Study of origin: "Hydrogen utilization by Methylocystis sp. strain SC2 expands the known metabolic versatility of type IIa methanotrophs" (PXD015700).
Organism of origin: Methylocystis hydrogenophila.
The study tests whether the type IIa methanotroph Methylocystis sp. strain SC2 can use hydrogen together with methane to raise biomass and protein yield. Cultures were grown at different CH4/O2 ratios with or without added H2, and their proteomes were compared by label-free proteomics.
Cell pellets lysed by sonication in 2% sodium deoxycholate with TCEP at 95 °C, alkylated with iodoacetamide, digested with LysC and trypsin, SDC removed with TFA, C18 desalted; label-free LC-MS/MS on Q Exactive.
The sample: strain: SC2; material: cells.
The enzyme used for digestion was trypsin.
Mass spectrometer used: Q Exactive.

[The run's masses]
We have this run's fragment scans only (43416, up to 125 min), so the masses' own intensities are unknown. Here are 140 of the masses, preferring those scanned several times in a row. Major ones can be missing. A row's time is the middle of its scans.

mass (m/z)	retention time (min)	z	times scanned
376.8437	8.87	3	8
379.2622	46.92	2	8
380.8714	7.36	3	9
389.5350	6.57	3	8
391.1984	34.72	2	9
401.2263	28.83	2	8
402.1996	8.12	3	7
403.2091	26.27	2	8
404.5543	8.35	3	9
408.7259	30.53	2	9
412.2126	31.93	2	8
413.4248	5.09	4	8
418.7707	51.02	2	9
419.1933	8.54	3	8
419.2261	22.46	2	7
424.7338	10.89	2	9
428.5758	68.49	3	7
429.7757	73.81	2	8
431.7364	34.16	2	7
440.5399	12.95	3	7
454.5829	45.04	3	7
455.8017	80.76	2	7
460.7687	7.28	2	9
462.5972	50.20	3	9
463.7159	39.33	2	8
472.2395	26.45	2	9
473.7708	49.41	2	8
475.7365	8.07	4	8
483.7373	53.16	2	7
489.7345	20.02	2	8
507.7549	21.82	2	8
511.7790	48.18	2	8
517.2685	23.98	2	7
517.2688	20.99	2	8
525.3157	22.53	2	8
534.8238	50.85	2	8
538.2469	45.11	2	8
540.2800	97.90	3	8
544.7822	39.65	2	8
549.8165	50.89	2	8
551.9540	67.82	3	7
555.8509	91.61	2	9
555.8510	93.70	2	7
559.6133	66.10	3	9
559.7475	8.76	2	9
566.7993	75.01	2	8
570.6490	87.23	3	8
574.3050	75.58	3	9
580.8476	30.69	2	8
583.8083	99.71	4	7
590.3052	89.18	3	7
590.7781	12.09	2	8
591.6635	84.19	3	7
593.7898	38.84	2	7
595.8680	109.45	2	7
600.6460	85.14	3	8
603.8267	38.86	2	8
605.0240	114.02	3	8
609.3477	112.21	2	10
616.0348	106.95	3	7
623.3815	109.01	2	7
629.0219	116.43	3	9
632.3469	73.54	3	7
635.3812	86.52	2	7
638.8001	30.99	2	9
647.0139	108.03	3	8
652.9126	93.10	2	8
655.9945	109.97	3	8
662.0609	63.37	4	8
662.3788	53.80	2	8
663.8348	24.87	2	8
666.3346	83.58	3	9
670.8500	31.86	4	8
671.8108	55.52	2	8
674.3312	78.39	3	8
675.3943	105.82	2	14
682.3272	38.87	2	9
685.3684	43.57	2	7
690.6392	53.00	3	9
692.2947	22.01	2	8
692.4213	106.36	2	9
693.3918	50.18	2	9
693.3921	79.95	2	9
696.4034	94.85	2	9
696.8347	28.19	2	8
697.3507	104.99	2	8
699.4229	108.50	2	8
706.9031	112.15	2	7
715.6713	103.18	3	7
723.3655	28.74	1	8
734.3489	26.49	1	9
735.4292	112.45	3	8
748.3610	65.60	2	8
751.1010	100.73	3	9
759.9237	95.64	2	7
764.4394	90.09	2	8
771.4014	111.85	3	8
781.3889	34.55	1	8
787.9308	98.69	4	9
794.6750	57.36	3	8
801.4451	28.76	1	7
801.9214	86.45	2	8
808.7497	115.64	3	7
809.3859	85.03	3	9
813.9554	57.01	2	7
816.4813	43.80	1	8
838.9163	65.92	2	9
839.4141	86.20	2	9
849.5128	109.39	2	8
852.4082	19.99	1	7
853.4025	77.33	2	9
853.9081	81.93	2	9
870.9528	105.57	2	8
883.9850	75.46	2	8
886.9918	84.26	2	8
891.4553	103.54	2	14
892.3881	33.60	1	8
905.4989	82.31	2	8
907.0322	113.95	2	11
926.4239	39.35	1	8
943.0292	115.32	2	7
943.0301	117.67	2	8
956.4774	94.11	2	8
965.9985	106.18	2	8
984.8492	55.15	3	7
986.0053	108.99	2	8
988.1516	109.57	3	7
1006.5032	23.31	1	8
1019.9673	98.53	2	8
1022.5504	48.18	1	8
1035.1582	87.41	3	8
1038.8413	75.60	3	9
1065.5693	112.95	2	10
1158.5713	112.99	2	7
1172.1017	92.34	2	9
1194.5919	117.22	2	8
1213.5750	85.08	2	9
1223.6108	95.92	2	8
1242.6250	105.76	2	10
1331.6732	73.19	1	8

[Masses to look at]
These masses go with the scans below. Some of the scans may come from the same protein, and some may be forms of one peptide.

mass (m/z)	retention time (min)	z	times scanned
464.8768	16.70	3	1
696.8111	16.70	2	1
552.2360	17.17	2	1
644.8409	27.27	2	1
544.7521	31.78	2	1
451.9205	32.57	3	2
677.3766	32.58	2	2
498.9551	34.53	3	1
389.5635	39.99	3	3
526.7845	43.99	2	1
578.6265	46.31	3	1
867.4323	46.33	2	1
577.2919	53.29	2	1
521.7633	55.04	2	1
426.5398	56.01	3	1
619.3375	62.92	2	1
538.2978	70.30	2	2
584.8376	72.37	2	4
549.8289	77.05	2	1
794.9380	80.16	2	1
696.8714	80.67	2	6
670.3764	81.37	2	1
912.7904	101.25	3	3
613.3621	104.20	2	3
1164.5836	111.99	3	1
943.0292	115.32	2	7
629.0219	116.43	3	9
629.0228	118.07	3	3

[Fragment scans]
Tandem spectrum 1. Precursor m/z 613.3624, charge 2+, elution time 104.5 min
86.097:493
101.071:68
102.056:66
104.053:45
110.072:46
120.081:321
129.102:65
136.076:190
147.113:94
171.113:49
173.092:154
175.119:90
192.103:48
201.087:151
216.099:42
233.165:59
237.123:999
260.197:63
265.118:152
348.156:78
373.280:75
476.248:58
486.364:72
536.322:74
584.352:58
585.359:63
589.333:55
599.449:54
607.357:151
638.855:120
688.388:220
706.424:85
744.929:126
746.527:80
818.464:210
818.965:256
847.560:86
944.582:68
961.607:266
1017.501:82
Annotated peaks: 147.113 -> y1+ +K, 260.197 -> y2+ +L, 373.280 -> y3+ +L, 486.364 -> y4+ +L, 599.449 -> y5+ +L, 847.560 -> y7+ +TF, 961.607 -> y8+ +N, 265.118 -> b2+ +TY, 129.102 -> y1-H2O+, 944.582 -> y8-NH3+, 237.123 -> a2+, 216.099 -> internal NT, 476.248 -> internal NTFL, 86.097 -> Imm-L/I, 120.081 -> Imm-F, 136.076 -> Imm-Y
Leading candidate: TYNTFLLLLK (prob. 0.99)
Probably mixed in: AEFLVGRDEIVAFLTR, charge 3, m/z 612.67; its peaks: 175.119 -> y1+, 201.087 -> b2+, 348.156 -> b3+, 536.322 -> y4+, 607.357 -> y5+, 706.424 -> y6+, 1017.501 -> b9+

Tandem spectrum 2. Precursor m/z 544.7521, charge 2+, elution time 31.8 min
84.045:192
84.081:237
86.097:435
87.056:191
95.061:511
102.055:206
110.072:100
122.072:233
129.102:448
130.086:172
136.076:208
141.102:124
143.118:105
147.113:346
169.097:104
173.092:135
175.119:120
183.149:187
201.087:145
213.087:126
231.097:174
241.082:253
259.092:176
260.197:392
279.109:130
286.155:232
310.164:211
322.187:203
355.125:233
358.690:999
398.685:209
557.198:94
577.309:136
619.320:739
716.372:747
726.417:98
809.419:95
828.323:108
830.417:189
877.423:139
Annotated peaks: 175.119 -> y1+ +R, 322.187 -> y2+ +F, 619.320 -> y5+ +PAE, 310.164 -> y5++, 716.372 -> y6+ +P, 358.690 -> y6++, 830.417 -> y7+ +N, 259.092 -> b2+ +EE, 241.082 -> b2-H2O+, 355.125 -> b3-H2O+, 102.055 -> a1+, 231.097 -> a2+, 141.102 -> internal PA-CO, 169.097 -> internal PA, 173.092 -> internal AE-CO, 201.087 -> internal AE, 84.045 -> Imm-E-H2O, 87.056 -> Imm-N
Leading candidate: EENPPAEFR (prob. 0.99)

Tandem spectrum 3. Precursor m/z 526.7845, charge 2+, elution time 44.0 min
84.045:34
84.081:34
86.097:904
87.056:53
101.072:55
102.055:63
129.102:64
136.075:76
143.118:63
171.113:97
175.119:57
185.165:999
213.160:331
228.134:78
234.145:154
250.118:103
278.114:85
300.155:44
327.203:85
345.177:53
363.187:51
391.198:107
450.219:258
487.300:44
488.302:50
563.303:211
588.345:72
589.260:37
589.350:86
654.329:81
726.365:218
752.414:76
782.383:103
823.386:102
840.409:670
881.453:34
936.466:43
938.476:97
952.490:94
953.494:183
Annotated peaks: 234.145 -> y2+ +SK, 363.187 -> y3+ +E, 450.219 -> y4+ +S, 563.303 -> y5+ +L, 726.365 -> y6+ +Y, 840.409 -> y7+ +N, 953.494 -> y8+ +L, 213.160 -> b2+ +VL, 327.203 -> b3+ +N, 129.102 -> y1-H2O+, 345.177 -> y3-H2O+, 823.386 -> y7-NH3+, 936.466 -> y8-NH3+, 185.165 -> a2+, 228.134 -> internal LN, 250.118 -> internal NY-CO, 278.114 -> internal NY, 391.198 -> internal LNY, 84.045 -> Imm-E-H2O, 84.081 -> Imm-K-NH3, 86.097 -> Imm-L/I, 87.056 -> Imm-N, 102.055 -> Imm-E, 136.075 -> Imm-Y
Leading candidate: VLNYLSESK (prob. 0.99)

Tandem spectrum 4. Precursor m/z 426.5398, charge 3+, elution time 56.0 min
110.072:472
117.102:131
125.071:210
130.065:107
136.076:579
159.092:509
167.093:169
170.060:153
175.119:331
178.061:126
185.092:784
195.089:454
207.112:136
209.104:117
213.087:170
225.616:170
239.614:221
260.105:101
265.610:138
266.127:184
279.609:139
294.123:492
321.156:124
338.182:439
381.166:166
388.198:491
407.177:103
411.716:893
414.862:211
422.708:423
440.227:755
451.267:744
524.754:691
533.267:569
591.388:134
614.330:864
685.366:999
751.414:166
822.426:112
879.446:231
Annotated peaks: 175.119 -> y1+ +R, 338.182 -> y2+ +Y, 451.267 -> y3+ +L, 614.330 -> y4+ +Y, 685.366 -> y5+ +A, 822.426 -> y6+ +H, 411.716 -> y6++, 879.446 -> y7+ +G, 440.227 -> y7++, 533.267 -> y8++ +W, 388.198 -> y9+++ +P, 213.087 -> b2+ +DP, 321.156 -> y2-NH3+, 524.754 -> y8-NH3++, 185.092 -> a2+, 167.093 -> internal GH-CO, 195.089 -> internal GH, 209.104 -> internal HA, 266.127 -> internal GHA, 381.166 -> internal WGH, 110.072 -> Imm-H, 136.076 -> Imm-Y, 159.092 -> Imm-W
Leading candidate: DPWGHAYLYR (prob. 0.99)

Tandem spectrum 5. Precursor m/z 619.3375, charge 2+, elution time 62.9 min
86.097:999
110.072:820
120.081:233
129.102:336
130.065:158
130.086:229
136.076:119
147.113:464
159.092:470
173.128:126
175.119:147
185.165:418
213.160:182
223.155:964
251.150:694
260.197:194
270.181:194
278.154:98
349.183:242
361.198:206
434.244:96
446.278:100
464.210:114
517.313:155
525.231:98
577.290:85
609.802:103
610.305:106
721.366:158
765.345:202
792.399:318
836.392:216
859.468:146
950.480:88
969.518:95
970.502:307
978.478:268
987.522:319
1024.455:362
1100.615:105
Annotated peaks: 147.113 -> y1+ +K, 260.197 -> y2+ +I, 446.278 -> y3+ +W, 517.313 -> y4+ +A, 859.468 -> y8+, 987.522 -> y9+ +Q, 1100.615 -> y10+ +I, 251.150 -> b2+ +HI, 721.366 -> b7+, 792.399 -> b8+ +A, 978.478 -> b9+ +W, 129.102 -> y1-H2O+, 130.086 -> y1-NH3+, 969.518 -> y9-H2O+, 970.502 -> y9-NH3+, 361.198 -> b3-H2O+, 223.155 -> a2+, 950.480 -> a9+, 86.097 -> Imm-L/I, 110.072 -> Imm-H, 159.092 -> Imm-W
Leading candidate: HIQGGLDAWIK (prob. 0.99)
Probably mixed in: IVGMAGMLDSSR, charge 2, m/z 618.81; its peaks: 175.119 -> y1+, 213.160 -> b2+, 270.181 -> b3+, 349.183 -> y3+, 464.210 -> y4+, 577.290 -> y5+, 836.392 -> y8+, 1024.455 -> y10+

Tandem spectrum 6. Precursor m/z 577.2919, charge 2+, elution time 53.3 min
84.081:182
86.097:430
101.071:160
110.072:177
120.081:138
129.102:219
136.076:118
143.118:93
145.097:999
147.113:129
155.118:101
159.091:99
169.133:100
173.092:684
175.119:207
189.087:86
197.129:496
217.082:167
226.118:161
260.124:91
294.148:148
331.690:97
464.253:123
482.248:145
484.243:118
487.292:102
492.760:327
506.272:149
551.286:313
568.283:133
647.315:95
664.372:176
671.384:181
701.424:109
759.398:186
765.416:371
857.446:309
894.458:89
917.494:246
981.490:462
Annotated peaks: nothing assigned
Leading candidate: no reliable match

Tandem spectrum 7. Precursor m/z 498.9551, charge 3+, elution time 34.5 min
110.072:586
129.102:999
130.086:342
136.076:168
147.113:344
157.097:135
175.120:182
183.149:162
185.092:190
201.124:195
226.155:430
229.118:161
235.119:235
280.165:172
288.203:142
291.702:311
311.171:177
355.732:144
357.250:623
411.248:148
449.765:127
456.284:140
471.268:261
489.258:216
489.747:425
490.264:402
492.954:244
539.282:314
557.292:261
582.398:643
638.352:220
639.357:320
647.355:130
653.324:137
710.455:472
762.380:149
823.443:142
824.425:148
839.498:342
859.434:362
Annotated peaks: 147.113 -> y1+ +K, 357.250 -> y3+ +PI, 582.398 -> y5+ +PK, 291.702 -> y5++, 710.455 -> y7+ +GA, 355.732 -> y7++, 839.498 -> y8+ +E, 557.292 -> b5+, 129.102 -> y1-H2O+, 130.086 -> y1-NH3+, 411.248 -> y8-H2O++, 311.171 -> b3-H2O+, 539.282 -> b5-H2O+, 638.352 -> b6-H2O+, 492.954 -> precursor-H2O+++, 201.124 -> internal DL-CO, 226.155 -> internal PK, 229.118 -> internal DL, 456.284 -> internal KDLV
Leading candidate: EAKDLVEGAPKPIK (prob. 0.90)

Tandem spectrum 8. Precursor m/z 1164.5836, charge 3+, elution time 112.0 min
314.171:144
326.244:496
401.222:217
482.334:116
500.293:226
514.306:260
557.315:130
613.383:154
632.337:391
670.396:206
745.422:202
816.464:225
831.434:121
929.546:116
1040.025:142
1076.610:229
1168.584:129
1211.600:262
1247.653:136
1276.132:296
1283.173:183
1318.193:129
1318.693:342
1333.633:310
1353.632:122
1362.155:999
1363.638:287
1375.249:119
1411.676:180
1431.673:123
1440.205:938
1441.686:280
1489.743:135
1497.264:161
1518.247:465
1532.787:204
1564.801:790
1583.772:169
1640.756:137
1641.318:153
Annotated peaks: nothing assigned
Leading candidate: unknown

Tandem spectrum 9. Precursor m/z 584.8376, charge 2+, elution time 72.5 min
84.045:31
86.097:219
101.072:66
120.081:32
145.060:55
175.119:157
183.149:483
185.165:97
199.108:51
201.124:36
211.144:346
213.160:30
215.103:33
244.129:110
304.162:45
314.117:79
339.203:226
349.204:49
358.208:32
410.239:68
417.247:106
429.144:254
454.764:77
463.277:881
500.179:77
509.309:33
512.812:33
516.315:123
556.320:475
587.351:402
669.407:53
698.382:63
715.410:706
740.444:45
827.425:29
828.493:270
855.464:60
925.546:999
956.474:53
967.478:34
Annotated peaks: nothing assigned
Leading candidate: no reliable match

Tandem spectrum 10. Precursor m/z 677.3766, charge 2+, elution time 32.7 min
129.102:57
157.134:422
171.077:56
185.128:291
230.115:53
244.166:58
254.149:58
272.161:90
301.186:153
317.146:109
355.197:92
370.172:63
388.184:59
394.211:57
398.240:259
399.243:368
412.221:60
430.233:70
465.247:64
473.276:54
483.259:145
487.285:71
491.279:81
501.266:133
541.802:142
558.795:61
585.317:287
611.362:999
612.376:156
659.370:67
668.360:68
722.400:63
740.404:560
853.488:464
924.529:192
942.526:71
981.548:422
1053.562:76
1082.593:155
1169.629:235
Annotated peaks: 301.186 -> y3+ +PGK, 611.362 -> y6+ +PGR, 740.404 -> y7+ +E, 853.488 -> y8+ +I, 924.529 -> y9+ +A, 981.548 -> y10+ +G, 491.279 -> y10++, 1082.593 -> y11+ +T, 541.802 -> y11++, 1169.629 -> y12+ +S, 585.317 -> y12++, 185.128 -> b2+ +AL, 272.161 -> b3+ +S, 430.233 -> b5+ +TG, 501.266 -> b6+ +A, 1053.562 -> b11+, 129.102 -> y1-H2O+, 722.400 -> y7-H2O+, 254.149 -> b3-H2O+, 355.197 -> b4-H2O+, 412.221 -> b5-H2O+, 483.259 -> b6-H2O+, 157.134 -> a2+, 244.166 -> a3+, 230.115 -> internal TGA, 317.146 -> internal STGA
Leading candidate: ALSTGAIEPGRPGK (prob. 0.99)

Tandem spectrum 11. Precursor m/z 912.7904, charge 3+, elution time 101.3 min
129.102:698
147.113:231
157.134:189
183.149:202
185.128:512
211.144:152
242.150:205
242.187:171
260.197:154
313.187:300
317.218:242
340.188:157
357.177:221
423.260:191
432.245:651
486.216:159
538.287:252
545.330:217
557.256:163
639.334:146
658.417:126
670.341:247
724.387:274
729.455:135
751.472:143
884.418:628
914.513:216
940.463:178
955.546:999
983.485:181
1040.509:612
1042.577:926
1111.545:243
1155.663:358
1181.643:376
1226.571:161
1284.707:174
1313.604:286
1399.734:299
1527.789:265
Annotated peaks: nothing assigned
Leading candidate: unassigned
A peptide near this m/z would explain some peaks: IALGADELSPEALIDGIK, charge 2, m/z 913.00; its peaks: 147.113 -> y1+, 185.128 -> b2+, 260.197 -> y2+, 317.218 -> y3+, 432.245 -> y4+, 545.330 -> y5+, 658.417 -> y6+, 670.341 -> b7+, 729.455 -> y7+, 955.546 -> y9+, 1042.577 -> y10+, 1155.663 -> y11+, 1284.707 -> y12+, 1399.734 -> y13+, 1527.789 -> y15+

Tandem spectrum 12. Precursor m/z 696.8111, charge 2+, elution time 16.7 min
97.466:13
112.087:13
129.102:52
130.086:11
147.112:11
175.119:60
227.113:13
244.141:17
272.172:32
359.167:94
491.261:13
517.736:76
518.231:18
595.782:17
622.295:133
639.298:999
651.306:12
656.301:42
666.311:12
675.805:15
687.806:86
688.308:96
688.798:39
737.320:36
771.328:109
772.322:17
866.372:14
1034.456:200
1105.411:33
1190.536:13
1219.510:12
Annotated peaks: 175.119 -> y1+ +R, 622.295 -> y5+, 737.320 -> y6+ +D, 866.372 -> y7+ +E, 1034.456 -> y9+ +PA, 517.736 -> y9++, 1190.536 -> y10+ +R, 595.782 -> y10++, 639.298 -> y11++ +S, 359.167 -> b3+ +DSR, 656.301 -> b6+ +PAE, 771.328 -> b7+ +D, 1105.411 -> b10+ +SSC[Carbamidomethyl], 518.231 -> y4-NH3+, 687.806 -> precursor-H2O++, 688.308 -> precursor-NH3++, 244.141 -> internal SR, 112.087 -> Imm-R-NH3
Leading candidate: DSRPAEDSSC[Carbamidomethyl]IR (prob. 0.99)

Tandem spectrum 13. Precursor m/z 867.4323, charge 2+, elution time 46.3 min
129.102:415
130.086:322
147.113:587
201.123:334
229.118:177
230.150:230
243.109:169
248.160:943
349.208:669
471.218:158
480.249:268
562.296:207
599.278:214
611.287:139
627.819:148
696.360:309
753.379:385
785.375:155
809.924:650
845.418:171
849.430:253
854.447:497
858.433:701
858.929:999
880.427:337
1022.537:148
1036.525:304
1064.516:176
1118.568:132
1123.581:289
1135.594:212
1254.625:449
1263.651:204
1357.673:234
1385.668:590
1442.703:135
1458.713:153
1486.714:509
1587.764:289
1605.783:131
Annotated peaks: 147.113 -> y1+ +K, 248.160 -> y2+ +T, 349.208 -> y3+ +T, 480.249 -> y4+ +M, 611.287 -> y5+ +M, 880.427 -> y8+ +PAT, 1036.525 -> y9+ +R, 1135.594 -> y10+ +V, 1263.651 -> y11+ +Q, 696.360 -> y12++ +Q, 753.379 -> y13++ +N, 809.924 -> y14++ +L, 229.118 -> b2+ +DL, 471.218 -> b4+ +NQ, 599.278 -> b5+ +Q, 854.447 -> b7+ +VR, 1022.537 -> b9+ +PA, 1123.581 -> b10+ +T, 562.296 -> b10++, 1254.625 -> b11+ +M, 627.819 -> b11++, 1385.668 -> b12+ +M, 1486.714 -> b13+ +T, 1587.764 -> b14+ +T, 129.102 -> y1-H2O+, 130.086 -> y1-NH3+, 230.150 -> y2-H2O+, 1118.568 -> y10-NH3+, 785.375 -> b14-H2O++, 201.123 -> a2+, 1357.673 -> a12+, 1458.713 -> a13+, 858.433 -> precursor-H2O++, 858.929 -> precursor-NH3++, 243.109 -> internal NQ
Leading candidate: DLNQQVRPATMMTTK (prob. 0.99)

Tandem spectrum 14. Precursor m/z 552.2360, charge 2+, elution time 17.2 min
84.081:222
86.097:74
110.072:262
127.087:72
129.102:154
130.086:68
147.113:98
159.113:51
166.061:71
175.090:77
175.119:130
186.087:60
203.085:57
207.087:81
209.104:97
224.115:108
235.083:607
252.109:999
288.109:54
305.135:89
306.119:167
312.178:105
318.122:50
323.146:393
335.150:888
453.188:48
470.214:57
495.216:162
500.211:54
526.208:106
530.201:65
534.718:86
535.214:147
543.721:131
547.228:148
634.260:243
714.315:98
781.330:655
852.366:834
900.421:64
Annotated peaks: 175.119 -> y1+ +R, 335.150 -> y2+ +C[Carbamidomethyl], 547.228 -> y4+ +PN[Deamidated], 634.260 -> y5+ +S, 781.330 -> y6+ +F, 852.366 -> y7+ +A, 495.216 -> y8++ +H, 252.109 -> b2+ +NH, 323.146 -> b3+ +A, 470.214 -> b4+ +F, 318.122 -> y2-NH3+, 530.201 -> y4-NH3+, 235.083 -> b2-NH3+, 305.135 -> b3-H2O+, 306.119 -> b3-NH3+, 453.188 -> b4-NH3+, 224.115 -> a2+, 543.721 -> precursor-NH3++, 209.104 -> internal HA, 110.072 -> Imm-H
Leading candidate: NHAFSPN[Deamidated]C[Carbamidomethyl]R (prob. 0.99)

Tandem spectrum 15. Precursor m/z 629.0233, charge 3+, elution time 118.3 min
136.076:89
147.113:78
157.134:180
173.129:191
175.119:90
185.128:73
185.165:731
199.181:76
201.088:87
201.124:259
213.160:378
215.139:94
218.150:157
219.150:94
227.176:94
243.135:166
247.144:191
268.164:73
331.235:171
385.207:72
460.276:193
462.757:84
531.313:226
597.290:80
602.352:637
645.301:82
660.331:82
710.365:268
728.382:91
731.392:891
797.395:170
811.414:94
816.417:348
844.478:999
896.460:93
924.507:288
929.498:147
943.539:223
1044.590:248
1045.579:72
Annotated peaks: 147.113 -> y1+ +K, 218.150 -> y2+ +A, 331.235 -> y3+ +L, 460.276 -> y4+ +E, 531.313 -> y5+ +A, 602.352 -> y6+ +A, 731.392 -> y7+ +E, 844.478 -> y8+ +L, 943.539 -> y9+ +V, 1044.590 -> y10+ +T, 213.160 -> b2+ +IV, 728.382 -> b7+, 201.124 -> y2-NH3+, 710.365 -> b7-H2O+, 924.507 -> b9-H2O+, 185.165 -> a2+, 157.134 -> internal AL-CO, 185.128 -> internal AL, 201.088 -> internal EA, 215.139 -> internal LT, 243.135 -> internal LE, 385.207 -> internal LEAA
Leading candidate: IVEDLSALTVLEAAELAK (prob. 0.99)

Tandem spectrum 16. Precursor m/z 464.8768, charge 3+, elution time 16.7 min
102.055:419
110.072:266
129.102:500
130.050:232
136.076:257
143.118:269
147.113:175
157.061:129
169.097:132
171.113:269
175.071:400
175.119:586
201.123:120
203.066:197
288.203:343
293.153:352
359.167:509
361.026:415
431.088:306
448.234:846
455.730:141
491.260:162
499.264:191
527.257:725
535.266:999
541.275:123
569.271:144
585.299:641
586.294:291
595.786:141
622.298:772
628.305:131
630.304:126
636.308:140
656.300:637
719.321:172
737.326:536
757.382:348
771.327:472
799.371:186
The same neutral mass as scan 12, in a different charge state and at about the same time. Recurring here: scan 12's b3+, b6+, b7+, y1+, y5+, y6+ and y10++.
Annotated peaks: 175.119 -> y1+ +R, 288.203 -> y2+ +I, 448.234 -> y3+ +C[Carbamidomethyl], 535.266 -> y4+ +S, 622.298 -> y5+ +S, 737.326 -> y6+ +D, 595.786 -> y10++, 203.066 -> b2+ +DS, 359.167 -> b3+ +R, 527.257 -> b5+ +PA, 656.300 -> b6+ +E, 771.327 -> b7+ +D, 719.321 -> y6-H2O+, 175.071 -> a2+, 499.264 -> a5+, 628.305 -> a6+, 169.097 -> internal PA, 102.055 -> Imm-E
Leading candidate: DSRPAEDSSC[Carbamidomethyl]IR (prob. 0.99)

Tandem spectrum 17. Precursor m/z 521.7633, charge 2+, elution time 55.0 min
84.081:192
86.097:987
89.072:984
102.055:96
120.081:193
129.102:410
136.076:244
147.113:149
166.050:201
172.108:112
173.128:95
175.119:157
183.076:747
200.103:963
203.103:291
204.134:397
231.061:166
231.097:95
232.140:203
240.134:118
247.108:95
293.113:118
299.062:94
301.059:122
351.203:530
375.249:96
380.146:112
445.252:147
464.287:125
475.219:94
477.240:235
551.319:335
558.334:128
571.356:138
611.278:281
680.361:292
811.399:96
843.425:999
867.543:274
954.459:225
Annotated peaks: 147.113 -> y1+ +K, 204.134 -> y2+ +G, 351.203 -> y3+ +F, 464.287 -> y4+ +L, 551.319 -> y5+ +S, 680.361 -> y6+ +E, 843.425 -> y7+ +Y, 200.103 -> b2+ +AQ, 129.102 -> y1-H2O+, 954.459 -> y8-NH3+, 477.240 -> y8-H2O++, 183.076 -> b2-NH3+, 172.108 -> a2+, 293.113 -> internal YE, 380.146 -> internal YES, 84.081 -> Imm-K-NH3, 86.097 -> Imm-L/I, 102.055 -> Imm-E, 120.081 -> Imm-F, 136.076 -> Imm-Y
Leading candidate: AQYESLFGK (prob. 0.99)

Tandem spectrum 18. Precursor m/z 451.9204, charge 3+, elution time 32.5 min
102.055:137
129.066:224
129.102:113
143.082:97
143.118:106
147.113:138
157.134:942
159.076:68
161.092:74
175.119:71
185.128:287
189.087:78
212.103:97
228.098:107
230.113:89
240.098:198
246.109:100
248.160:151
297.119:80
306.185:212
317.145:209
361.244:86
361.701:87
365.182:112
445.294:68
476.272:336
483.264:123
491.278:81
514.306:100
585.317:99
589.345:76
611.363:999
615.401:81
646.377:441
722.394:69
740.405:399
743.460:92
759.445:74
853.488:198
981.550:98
The same neutral mass as scan 10, in a different charge state and at about the same time. The peaks in common include scan 10's b2+, y6+, y7+, y8+, y10+, y10++ and y12++.
Annotated peaks: 147.113 -> y1+ +K, 514.306 -> y5+, 611.363 -> y6+ +P, 306.185 -> y6++, 740.405 -> y7+ +E, 853.488 -> y8+ +I, 981.550 -> y10+ +GA, 491.278 -> y10++, 585.317 -> y12++ +ST, 185.128 -> b2+ +AL, 129.102 -> y1-H2O+, 722.394 -> y7-H2O+, 361.701 -> y7-H2O++, 157.134 -> a2+, 129.066 -> internal GA, 159.076 -> internal TG, 161.092 -> internal ST-CO, 189.087 -> internal ST, 212.103 -> internal TGA-H2O, 228.098 -> internal STG-H2O, 230.113 -> internal TGA, 246.109 -> internal STG, 317.145 -> internal STGA, 102.055 -> Imm-E
Leading candidate: ALSTGAIEPGRPGK (prob. 0.99)

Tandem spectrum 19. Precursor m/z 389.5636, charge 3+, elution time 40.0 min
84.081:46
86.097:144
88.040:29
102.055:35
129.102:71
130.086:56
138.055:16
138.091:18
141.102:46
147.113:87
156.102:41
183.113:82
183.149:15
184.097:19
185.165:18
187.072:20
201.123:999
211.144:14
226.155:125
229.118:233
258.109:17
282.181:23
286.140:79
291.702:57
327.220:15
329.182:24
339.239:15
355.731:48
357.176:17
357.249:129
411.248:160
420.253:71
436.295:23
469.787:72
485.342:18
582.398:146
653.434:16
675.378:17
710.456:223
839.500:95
Relative to scan 7, the neutral mass is about 328.17 Da lighter. Recurring here: scan 7's y1+, y3+, y5+, y5++, y7+, y7++ and y8+. Shifted by that mass: that scan's b5+ to 229.118 (b2+ here).
Annotated peaks: 147.113 -> y1+ +K, 357.249 -> y3+ +PI, 485.342 -> y4+ +K, 582.398 -> y5+ +P, 291.702 -> y5++, 653.434 -> y6+ +A, 327.220 -> y6++, 710.456 -> y7+ +G, 355.731 -> y7++, 839.500 -> y8+ +E, 420.253 -> y8++, 469.787 -> y9++ +V, 229.118 -> b2+ +DL, 129.102 -> y1-H2O+, 130.086 -> y1-NH3+, 339.239 -> y3-H2O+, 411.248 -> y8-H2O++, 88.040 -> a1+, 201.123 -> a2+, 183.149 -> internal PI-CO, 187.072 -> internal EG, 211.144 -> internal PI, 226.155 -> internal PK, 258.109 -> internal EGA, 286.140 -> internal VEG, 357.176 -> internal VEGA, 436.295 -> internal PKPI, 84.081 -> Imm-K-NH3, 86.097 -> Imm-L/I, 102.055 -> Imm-E
Leading candidate: DLVEGAPKPIK (prob. 0.99)

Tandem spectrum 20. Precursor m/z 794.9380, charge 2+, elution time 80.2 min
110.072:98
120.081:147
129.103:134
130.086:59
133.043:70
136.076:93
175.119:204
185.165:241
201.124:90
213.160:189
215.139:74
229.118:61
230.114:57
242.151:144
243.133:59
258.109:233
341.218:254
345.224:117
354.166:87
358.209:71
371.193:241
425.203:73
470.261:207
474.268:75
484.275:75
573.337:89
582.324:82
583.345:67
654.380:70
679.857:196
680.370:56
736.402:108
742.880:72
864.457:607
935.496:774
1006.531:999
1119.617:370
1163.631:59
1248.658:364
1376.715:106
Annotated peaks: 175.119 -> y1+ +R, 345.224 -> y3+ +GI, 474.268 -> y4+ +E, 573.337 -> y5+ +V, 736.402 -> y6+ +Y, 864.457 -> y8+ +AG, 935.496 -> y9+ +A, 1006.531 -> y10+ +A, 1119.617 -> y11+ +L, 1248.658 -> y12+ +E, 1376.715 -> y13+ +Q, 213.160 -> b2+ +VL, 341.218 -> b3+ +Q, 470.261 -> b4+ +E, 583.345 -> b5+ +L, 654.380 -> b6+ +A, 679.857 -> y13-H2O++, 185.165 -> a2+, 201.124 -> internal VE-CO, 215.139 -> internal EL-CO, 229.118 -> internal VE, 230.114 -> internal QE-CO, 242.151 -> internal LQ, 243.133 -> internal EL, 258.109 -> internal QE, 371.193 -> internal LQE, 484.275 -> internal LQEL, 136.076 -> Imm-Y
Leading candidate: VLQELAAAGYVEGIR (prob. 0.99)

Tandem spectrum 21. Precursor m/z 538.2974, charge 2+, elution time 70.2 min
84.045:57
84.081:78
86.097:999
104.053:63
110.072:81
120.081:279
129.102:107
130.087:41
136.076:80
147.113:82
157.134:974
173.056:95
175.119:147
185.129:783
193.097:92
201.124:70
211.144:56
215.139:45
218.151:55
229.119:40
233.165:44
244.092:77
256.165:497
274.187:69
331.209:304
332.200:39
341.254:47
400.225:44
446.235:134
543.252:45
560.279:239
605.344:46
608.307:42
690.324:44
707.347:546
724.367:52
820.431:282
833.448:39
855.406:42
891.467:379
Annotated peaks: 175.119 -> y1+ +R, 274.187 -> y2+ +V, 331.209 -> y3+ +G, 446.235 -> y4+ +D, 560.279 -> y5+ +N, 707.347 -> y6+ +F, 820.431 -> y7+ +L, 891.467 -> y8+ +A, 185.129 -> b2+ +AL, 256.165 -> b3+ +A, 543.252 -> y5-NH3+, 690.324 -> y6-NH3+, 157.134 -> a2+, 173.056 -> internal DG, 86.097 -> Imm-L/I, 120.081 -> Imm-F
Leading candidate: ALALFNDGVR (prob. 0.99)

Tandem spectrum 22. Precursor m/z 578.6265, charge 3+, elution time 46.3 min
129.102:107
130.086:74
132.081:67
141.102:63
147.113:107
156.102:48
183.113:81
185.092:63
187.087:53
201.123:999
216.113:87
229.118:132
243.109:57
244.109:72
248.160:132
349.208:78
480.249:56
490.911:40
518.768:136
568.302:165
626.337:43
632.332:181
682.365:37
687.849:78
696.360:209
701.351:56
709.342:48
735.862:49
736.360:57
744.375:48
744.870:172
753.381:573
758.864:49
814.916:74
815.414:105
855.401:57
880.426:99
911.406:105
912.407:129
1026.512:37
Same neutral mass as scan 13, at another charge and at about the same time. The peaks in common include scan 13's b2+, y1+, y2+, y3+, y4+, y8+, y12++ and y13++.
Annotated peaks: 147.113 -> y1+ +K, 248.160 -> y2+ +T, 349.208 -> y3+ +T, 480.249 -> y4+ +M, 880.426 -> y8+, 518.768 -> y9++ +R, 568.302 -> y10++ +V, 632.332 -> y11++ +Q, 696.360 -> y12++ +Q, 753.381 -> y13++ +N, 229.118 -> b2+ +DL, 129.102 -> y1-H2O+, 130.086 -> y1-NH3+, 687.849 -> y12-NH3++, 744.375 -> y13-H2O++, 744.870 -> y13-NH3++, 201.123 -> a2+, 243.109 -> internal NQ
Leading candidate: DLNQQVRPATMMTTK (prob. 0.99)

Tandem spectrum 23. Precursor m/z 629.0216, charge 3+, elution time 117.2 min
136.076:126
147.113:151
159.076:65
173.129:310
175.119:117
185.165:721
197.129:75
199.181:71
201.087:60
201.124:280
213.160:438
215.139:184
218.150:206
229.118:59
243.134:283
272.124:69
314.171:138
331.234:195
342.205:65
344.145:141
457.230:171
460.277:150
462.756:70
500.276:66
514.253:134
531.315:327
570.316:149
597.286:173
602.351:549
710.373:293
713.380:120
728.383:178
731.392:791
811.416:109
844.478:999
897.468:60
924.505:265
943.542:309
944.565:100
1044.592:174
Same precursor as scan 15. Recurring here: scan 15's y3+, y4+, y5+, y6+, y7+, y8+, y9+ and y10+.
Annotated peaks: 147.113 -> y1+ +K, 218.150 -> y2+ +A, 331.234 -> y3+ +L, 460.277 -> y4+ +E, 531.315 -> y5+ +A, 602.351 -> y6+ +A, 731.392 -> y7+ +E, 844.478 -> y8+ +L, 943.542 -> y9+ +V, 1044.592 -> y10+ +T, 213.160 -> b2+ +IV, 342.205 -> b3+ +E, 457.230 -> b4+ +D, 570.316 -> b5+ +L, 728.383 -> b7+ +SA, 201.124 -> y2-NH3+, 713.380 -> y7-H2O+, 710.373 -> b7-H2O+, 924.505 -> b9-H2O+, 185.165 -> a2+, 159.076 -> internal SA, 197.129 -> internal LT-H2O, 201.087 -> internal EA, 215.139 -> internal LT, 229.118 -> internal VE, 243.134 -> internal LE, 272.124 -> internal EAA, 314.171 -> internal LEA, 344.145 -> internal VED
Leading candidate: IVEDLSALTVLEAAELAK (prob. 0.99)

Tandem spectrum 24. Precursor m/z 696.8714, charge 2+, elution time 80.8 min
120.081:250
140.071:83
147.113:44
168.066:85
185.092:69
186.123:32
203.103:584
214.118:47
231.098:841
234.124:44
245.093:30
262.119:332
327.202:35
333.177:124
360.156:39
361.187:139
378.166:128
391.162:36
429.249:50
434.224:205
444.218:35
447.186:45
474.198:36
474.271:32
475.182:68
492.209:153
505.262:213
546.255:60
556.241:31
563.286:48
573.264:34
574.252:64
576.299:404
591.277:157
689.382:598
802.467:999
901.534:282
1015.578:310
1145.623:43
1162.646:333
Annotated peaks: 147.113 -> y1+ +K, 333.177 -> y3+ +GE, 434.224 -> y4+ +T, 505.262 -> y5+ +A, 576.299 -> y6+ +A, 689.382 -> y7+ +L, 802.467 -> y8+ +I, 901.534 -> y9+ +V, 1015.578 -> y10+ +N, 1162.646 -> y11+ +F, 231.098 -> b2+ +TE, 378.166 -> b3+ +F, 492.209 -> b4+ +N, 591.277 -> b5+ +V, 1145.623 -> y11-NH3+, 360.156 -> b3-H2O+, 474.198 -> b4-H2O+, 475.182 -> b4-NH3+, 573.264 -> b5-H2O+, 574.252 -> b5-NH3+, 203.103 -> a2+, 563.286 -> a5+, 186.123 -> internal NV-CO, 214.118 -> internal NV, 234.124 -> internal FN-CO, 262.119 -> internal FN, 327.202 -> internal NVI, 361.187 -> internal FNV, 391.162 -> internal EFN, 474.271 -> internal FNVI, 120.081 -> Imm-F
Leading candidate: TEFNVILAATGEK (prob. 0.99)

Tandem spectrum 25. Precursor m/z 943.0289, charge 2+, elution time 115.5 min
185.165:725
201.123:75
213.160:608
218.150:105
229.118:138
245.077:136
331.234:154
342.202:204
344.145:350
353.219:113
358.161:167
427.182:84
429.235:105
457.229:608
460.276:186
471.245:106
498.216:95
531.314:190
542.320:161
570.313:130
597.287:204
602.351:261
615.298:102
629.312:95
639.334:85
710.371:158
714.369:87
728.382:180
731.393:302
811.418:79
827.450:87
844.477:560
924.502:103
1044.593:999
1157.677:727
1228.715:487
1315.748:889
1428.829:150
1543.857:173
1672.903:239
Same neutral mass as scan 23, in a different charge state, but 2 min earlier. Shared peaks include that scan's y2+, y3+, y4+, y5+, y6+, y7+, y8+ and y10+.
Annotated peaks: 218.150 -> y2+ +AK, 331.234 -> y3+ +L, 460.276 -> y4+ +E, 531.314 -> y5+ +A, 602.351 -> y6+ +A, 731.393 -> y7+ +E, 844.477 -> y8+ +L, 1044.593 -> y10+ +TV, 1157.677 -> y11+ +L, 1228.715 -> y12+ +A, 1315.748 -> y13+ +S, 1428.829 -> y14+ +L, 1543.857 -> y15+ +D, 1672.903 -> y16+ +E, 213.160 -> b2+ +IV, 342.202 -> b3+ +E, 457.229 -> b4+ +D, 570.313 -> b5+ +L, 728.382 -> b7+ +SA, 201.123 -> y2-NH3+, 714.369 -> y7-NH3+, 827.450 -> y8-NH3+, 639.334 -> b6-H2O+, 710.371 -> b7-H2O+, 924.502 -> b9-H2O+, 185.165 -> a2+, 429.235 -> a4+, 542.320 -> a5+, 229.118 -> internal VE, 245.077 -> internal ED, 344.145 -> internal VED, 358.161 -> internal EDL
Leading candidate: IVEDLSALTVLEAAELAK (prob. 0.99)

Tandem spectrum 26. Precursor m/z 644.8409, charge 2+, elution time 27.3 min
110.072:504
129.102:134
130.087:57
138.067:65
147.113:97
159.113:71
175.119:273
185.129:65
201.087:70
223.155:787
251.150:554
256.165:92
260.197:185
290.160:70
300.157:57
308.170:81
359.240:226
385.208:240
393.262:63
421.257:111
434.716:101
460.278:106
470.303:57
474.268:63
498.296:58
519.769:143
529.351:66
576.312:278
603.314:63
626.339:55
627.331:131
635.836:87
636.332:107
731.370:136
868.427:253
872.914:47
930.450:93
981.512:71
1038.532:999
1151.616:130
Annotated peaks: 175.119 -> y1+ +R, 359.240 -> y3+ +IA, 474.268 -> y4+ +D, 603.314 -> y5+ +E, 731.370 -> y6+ +Q, 868.427 -> y7+ +H, 434.716 -> y7++, 981.512 -> y8+ +L, 1038.532 -> y9+ +G, 519.769 -> y9++, 1151.616 -> y10+ +I, 576.312 -> y10++, 251.150 -> b2+ +HI, 308.170 -> b3+ +G, 421.257 -> b4+ +L, 930.450 -> b8+, 290.160 -> b3-H2O+, 223.155 -> a2+, 393.262 -> a4+, 635.836 -> precursor-H2O++, 636.332 -> precursor-NH3++, 185.129 -> internal IA, 300.157 -> internal DIA, 110.072 -> Imm-H
Leading candidate: HIGLHQEDIAR (prob. 0.99)

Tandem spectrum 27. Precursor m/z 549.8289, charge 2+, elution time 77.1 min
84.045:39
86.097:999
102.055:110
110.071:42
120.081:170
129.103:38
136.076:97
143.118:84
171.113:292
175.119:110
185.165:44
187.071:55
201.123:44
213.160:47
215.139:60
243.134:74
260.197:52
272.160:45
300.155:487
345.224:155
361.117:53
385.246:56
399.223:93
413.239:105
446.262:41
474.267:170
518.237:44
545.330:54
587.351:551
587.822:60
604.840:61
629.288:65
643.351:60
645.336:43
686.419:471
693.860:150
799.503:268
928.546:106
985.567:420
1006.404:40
Annotated peaks: 175.119 -> y1+ +R, 345.224 -> y3+ +GL, 474.267 -> y4+ +E, 587.351 -> y5+ +I, 686.419 -> y6+ +V, 799.503 -> y7+ +L, 928.546 -> y8+ +E, 985.567 -> y9+ +G, 171.113 -> b2+ +IG, 300.155 -> b3+ +E, 413.239 -> b4+ +L, 143.118 -> a2+, 272.160 -> a3+, 385.246 -> a4+, 185.165 -> internal LV-CO, 187.071 -> internal GE, 213.160 -> internal LV, 215.139 -> internal EL-CO, 243.134 -> internal EL, 399.223 -> internal GELV, 84.045 -> Imm-E-H2O, 86.097 -> Imm-L/I, 102.055 -> Imm-E
Leading candidate: IGELVIEGLR (prob. 0.99)

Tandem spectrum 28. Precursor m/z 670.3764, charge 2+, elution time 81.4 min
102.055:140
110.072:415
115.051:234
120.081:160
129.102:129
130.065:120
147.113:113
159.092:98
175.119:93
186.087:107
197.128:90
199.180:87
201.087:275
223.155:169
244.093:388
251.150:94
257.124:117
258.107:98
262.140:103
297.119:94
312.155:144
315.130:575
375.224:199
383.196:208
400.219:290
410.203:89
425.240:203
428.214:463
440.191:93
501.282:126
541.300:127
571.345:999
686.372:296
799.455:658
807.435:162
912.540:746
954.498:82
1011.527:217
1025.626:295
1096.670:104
Annotated peaks: 147.113 -> y1+ +K, 262.140 -> y2+ +D, 375.224 -> y3+ +L, 571.345 -> y5+ +PV, 686.372 -> y6+ +D, 799.455 -> y7+ +I, 912.540 -> y8+ +I, 1025.626 -> y9+ +L, 1096.670 -> y10+ +A, 115.051 -> b2+ +GG, 244.093 -> b3+ +E, 315.130 -> b4+ +A, 428.214 -> b5+ +L, 541.300 -> b6+ +I, 129.102 -> y1-H2O+, 297.119 -> b4-H2O+, 410.203 -> b5-H2O+, 400.219 -> a5+, 197.128 -> internal PV, 201.087 -> internal EA, 258.107 -> internal GEA, 312.155 -> internal DPV, 425.240 -> internal IDPV, 102.055 -> Imm-E
Leading candidate: GGEALIIDPVLDK (prob. 0.99)

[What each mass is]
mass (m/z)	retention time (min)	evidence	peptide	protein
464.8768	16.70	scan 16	DSRPAEDSSC[Carbamidomethyl]IR	nrdR
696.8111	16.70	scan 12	DSRPAEDSSC[Carbamidomethyl]IR	nrdR
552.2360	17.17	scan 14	NHAFSPN[Deamidated]C[Carbamidomethyl]R	Uncharacterized protein (A0ABX6EKV0)
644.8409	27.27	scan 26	HIGLHQEDIAR	MBL fold metallo-hydrolase (A0ABX6EG91)
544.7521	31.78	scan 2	EENPPAEFR	Uncharacterized protein (A0ABX6EKV0)
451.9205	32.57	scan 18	ALSTGAIEPGRPGK	C-type cytochrome, methanol metabolism-related (A0ABX6EP56)
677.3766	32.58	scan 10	ALSTGAIEPGRPGK	C-type cytochrome, methanol metabolism-related (A0ABX6EP56)
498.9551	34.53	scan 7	EAKDLVEGAPKPIK	rplL
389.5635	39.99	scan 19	DLVEGAPKPIK	rplL
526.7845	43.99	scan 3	VLNYLSESK	Type II secretion system core protein G (A0A9W6GW59)
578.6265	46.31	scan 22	DLNQQVRPATMMTTK	Formaldehyde-activating enzyme domain-containing protein (A0A9W6GSY5)
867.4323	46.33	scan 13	DLNQQVRPATMMTTK	Formaldehyde-activating enzyme domain-containing protein (A0A9W6GSY5)
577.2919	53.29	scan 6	unknown	-
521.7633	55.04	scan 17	AQYESLFGK	MBL fold metallo-hydrolase (A0ABX6EG91)
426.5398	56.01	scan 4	DPWGHAYLYR	Type II secretion system core protein G (A0A9W6GW59)
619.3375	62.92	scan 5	HIQGGLDAWIK	MBL fold metallo-hydrolase (A0ABX6EG91)
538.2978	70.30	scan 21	ALALFNDGVR	Uncharacterized protein (A0ABX6EKV0)
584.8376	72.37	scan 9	unknown	-
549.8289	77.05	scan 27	IGELVIEGLR	a variant or close relative of nrdR
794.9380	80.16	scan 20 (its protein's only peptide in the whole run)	VLQELAAAGYVEGIR	Rrf2 family transcriptional regulator (A0ABX6EMS6) (rests on one peptide)
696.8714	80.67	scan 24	TEFNVILAATGEK	rplL
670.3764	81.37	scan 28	GGEALIIDPVLDK	MBL fold metallo-hydrolase (A0ABX6EG91)
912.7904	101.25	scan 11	unknown	-
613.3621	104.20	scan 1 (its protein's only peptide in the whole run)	TYNTFLLLLK	Aa3-type cytochrome c oxidase subunit IV (A0ABX6EIV9) (rests on one peptide)
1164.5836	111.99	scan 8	unknown	-
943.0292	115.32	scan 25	IVEDLSALTVLEAAELAK	rplL
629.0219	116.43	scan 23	IVEDLSALTVLEAAELAK	rplL
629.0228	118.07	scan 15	IVEDLSALTVLEAAELAK	rplL

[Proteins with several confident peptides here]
- Scans 2, 14 and 21: 3 peptides of Uncharacterized protein (F7D13_15590, A0ABX6EKV0, Methylocystis rosea). These scans cover residues 35-43, 107-116 and 146-154 of its 158 residues.
- Scans 3 and 4: 2 peptides of Type II secretion system core protein G (LMG27198_31880, A0A9W6GW59, Methylocystis echinoides). These scans cover residues 53-61 and 119-128 of its 160 residues.
- Scans 5, 17, 26 and 28: 4 peptides of MBL fold metallo-hydrolase (F7D13_02410, A0ABX6EG91, Methylocystis rosea). These scans cover residues 23-35, 149-157, 223-233 and 328-338 of its 345 residues.
- Scans 7, 15, 19, 23, 24 and 25: 4 peptides of Large ribosomal subunit protein bL12 (rplL, A0A3G8M2Y0, Methylocystis rosea). These scans cover residues 7-24, 57-69 and 87-100 of its 125 residues.
- Scans 12, 16 and 27: 2 peptides of Transcriptional repressor NrdR (nrdR, A0A9W6GTW1, Methylocystis echinoides) or of its close relatives.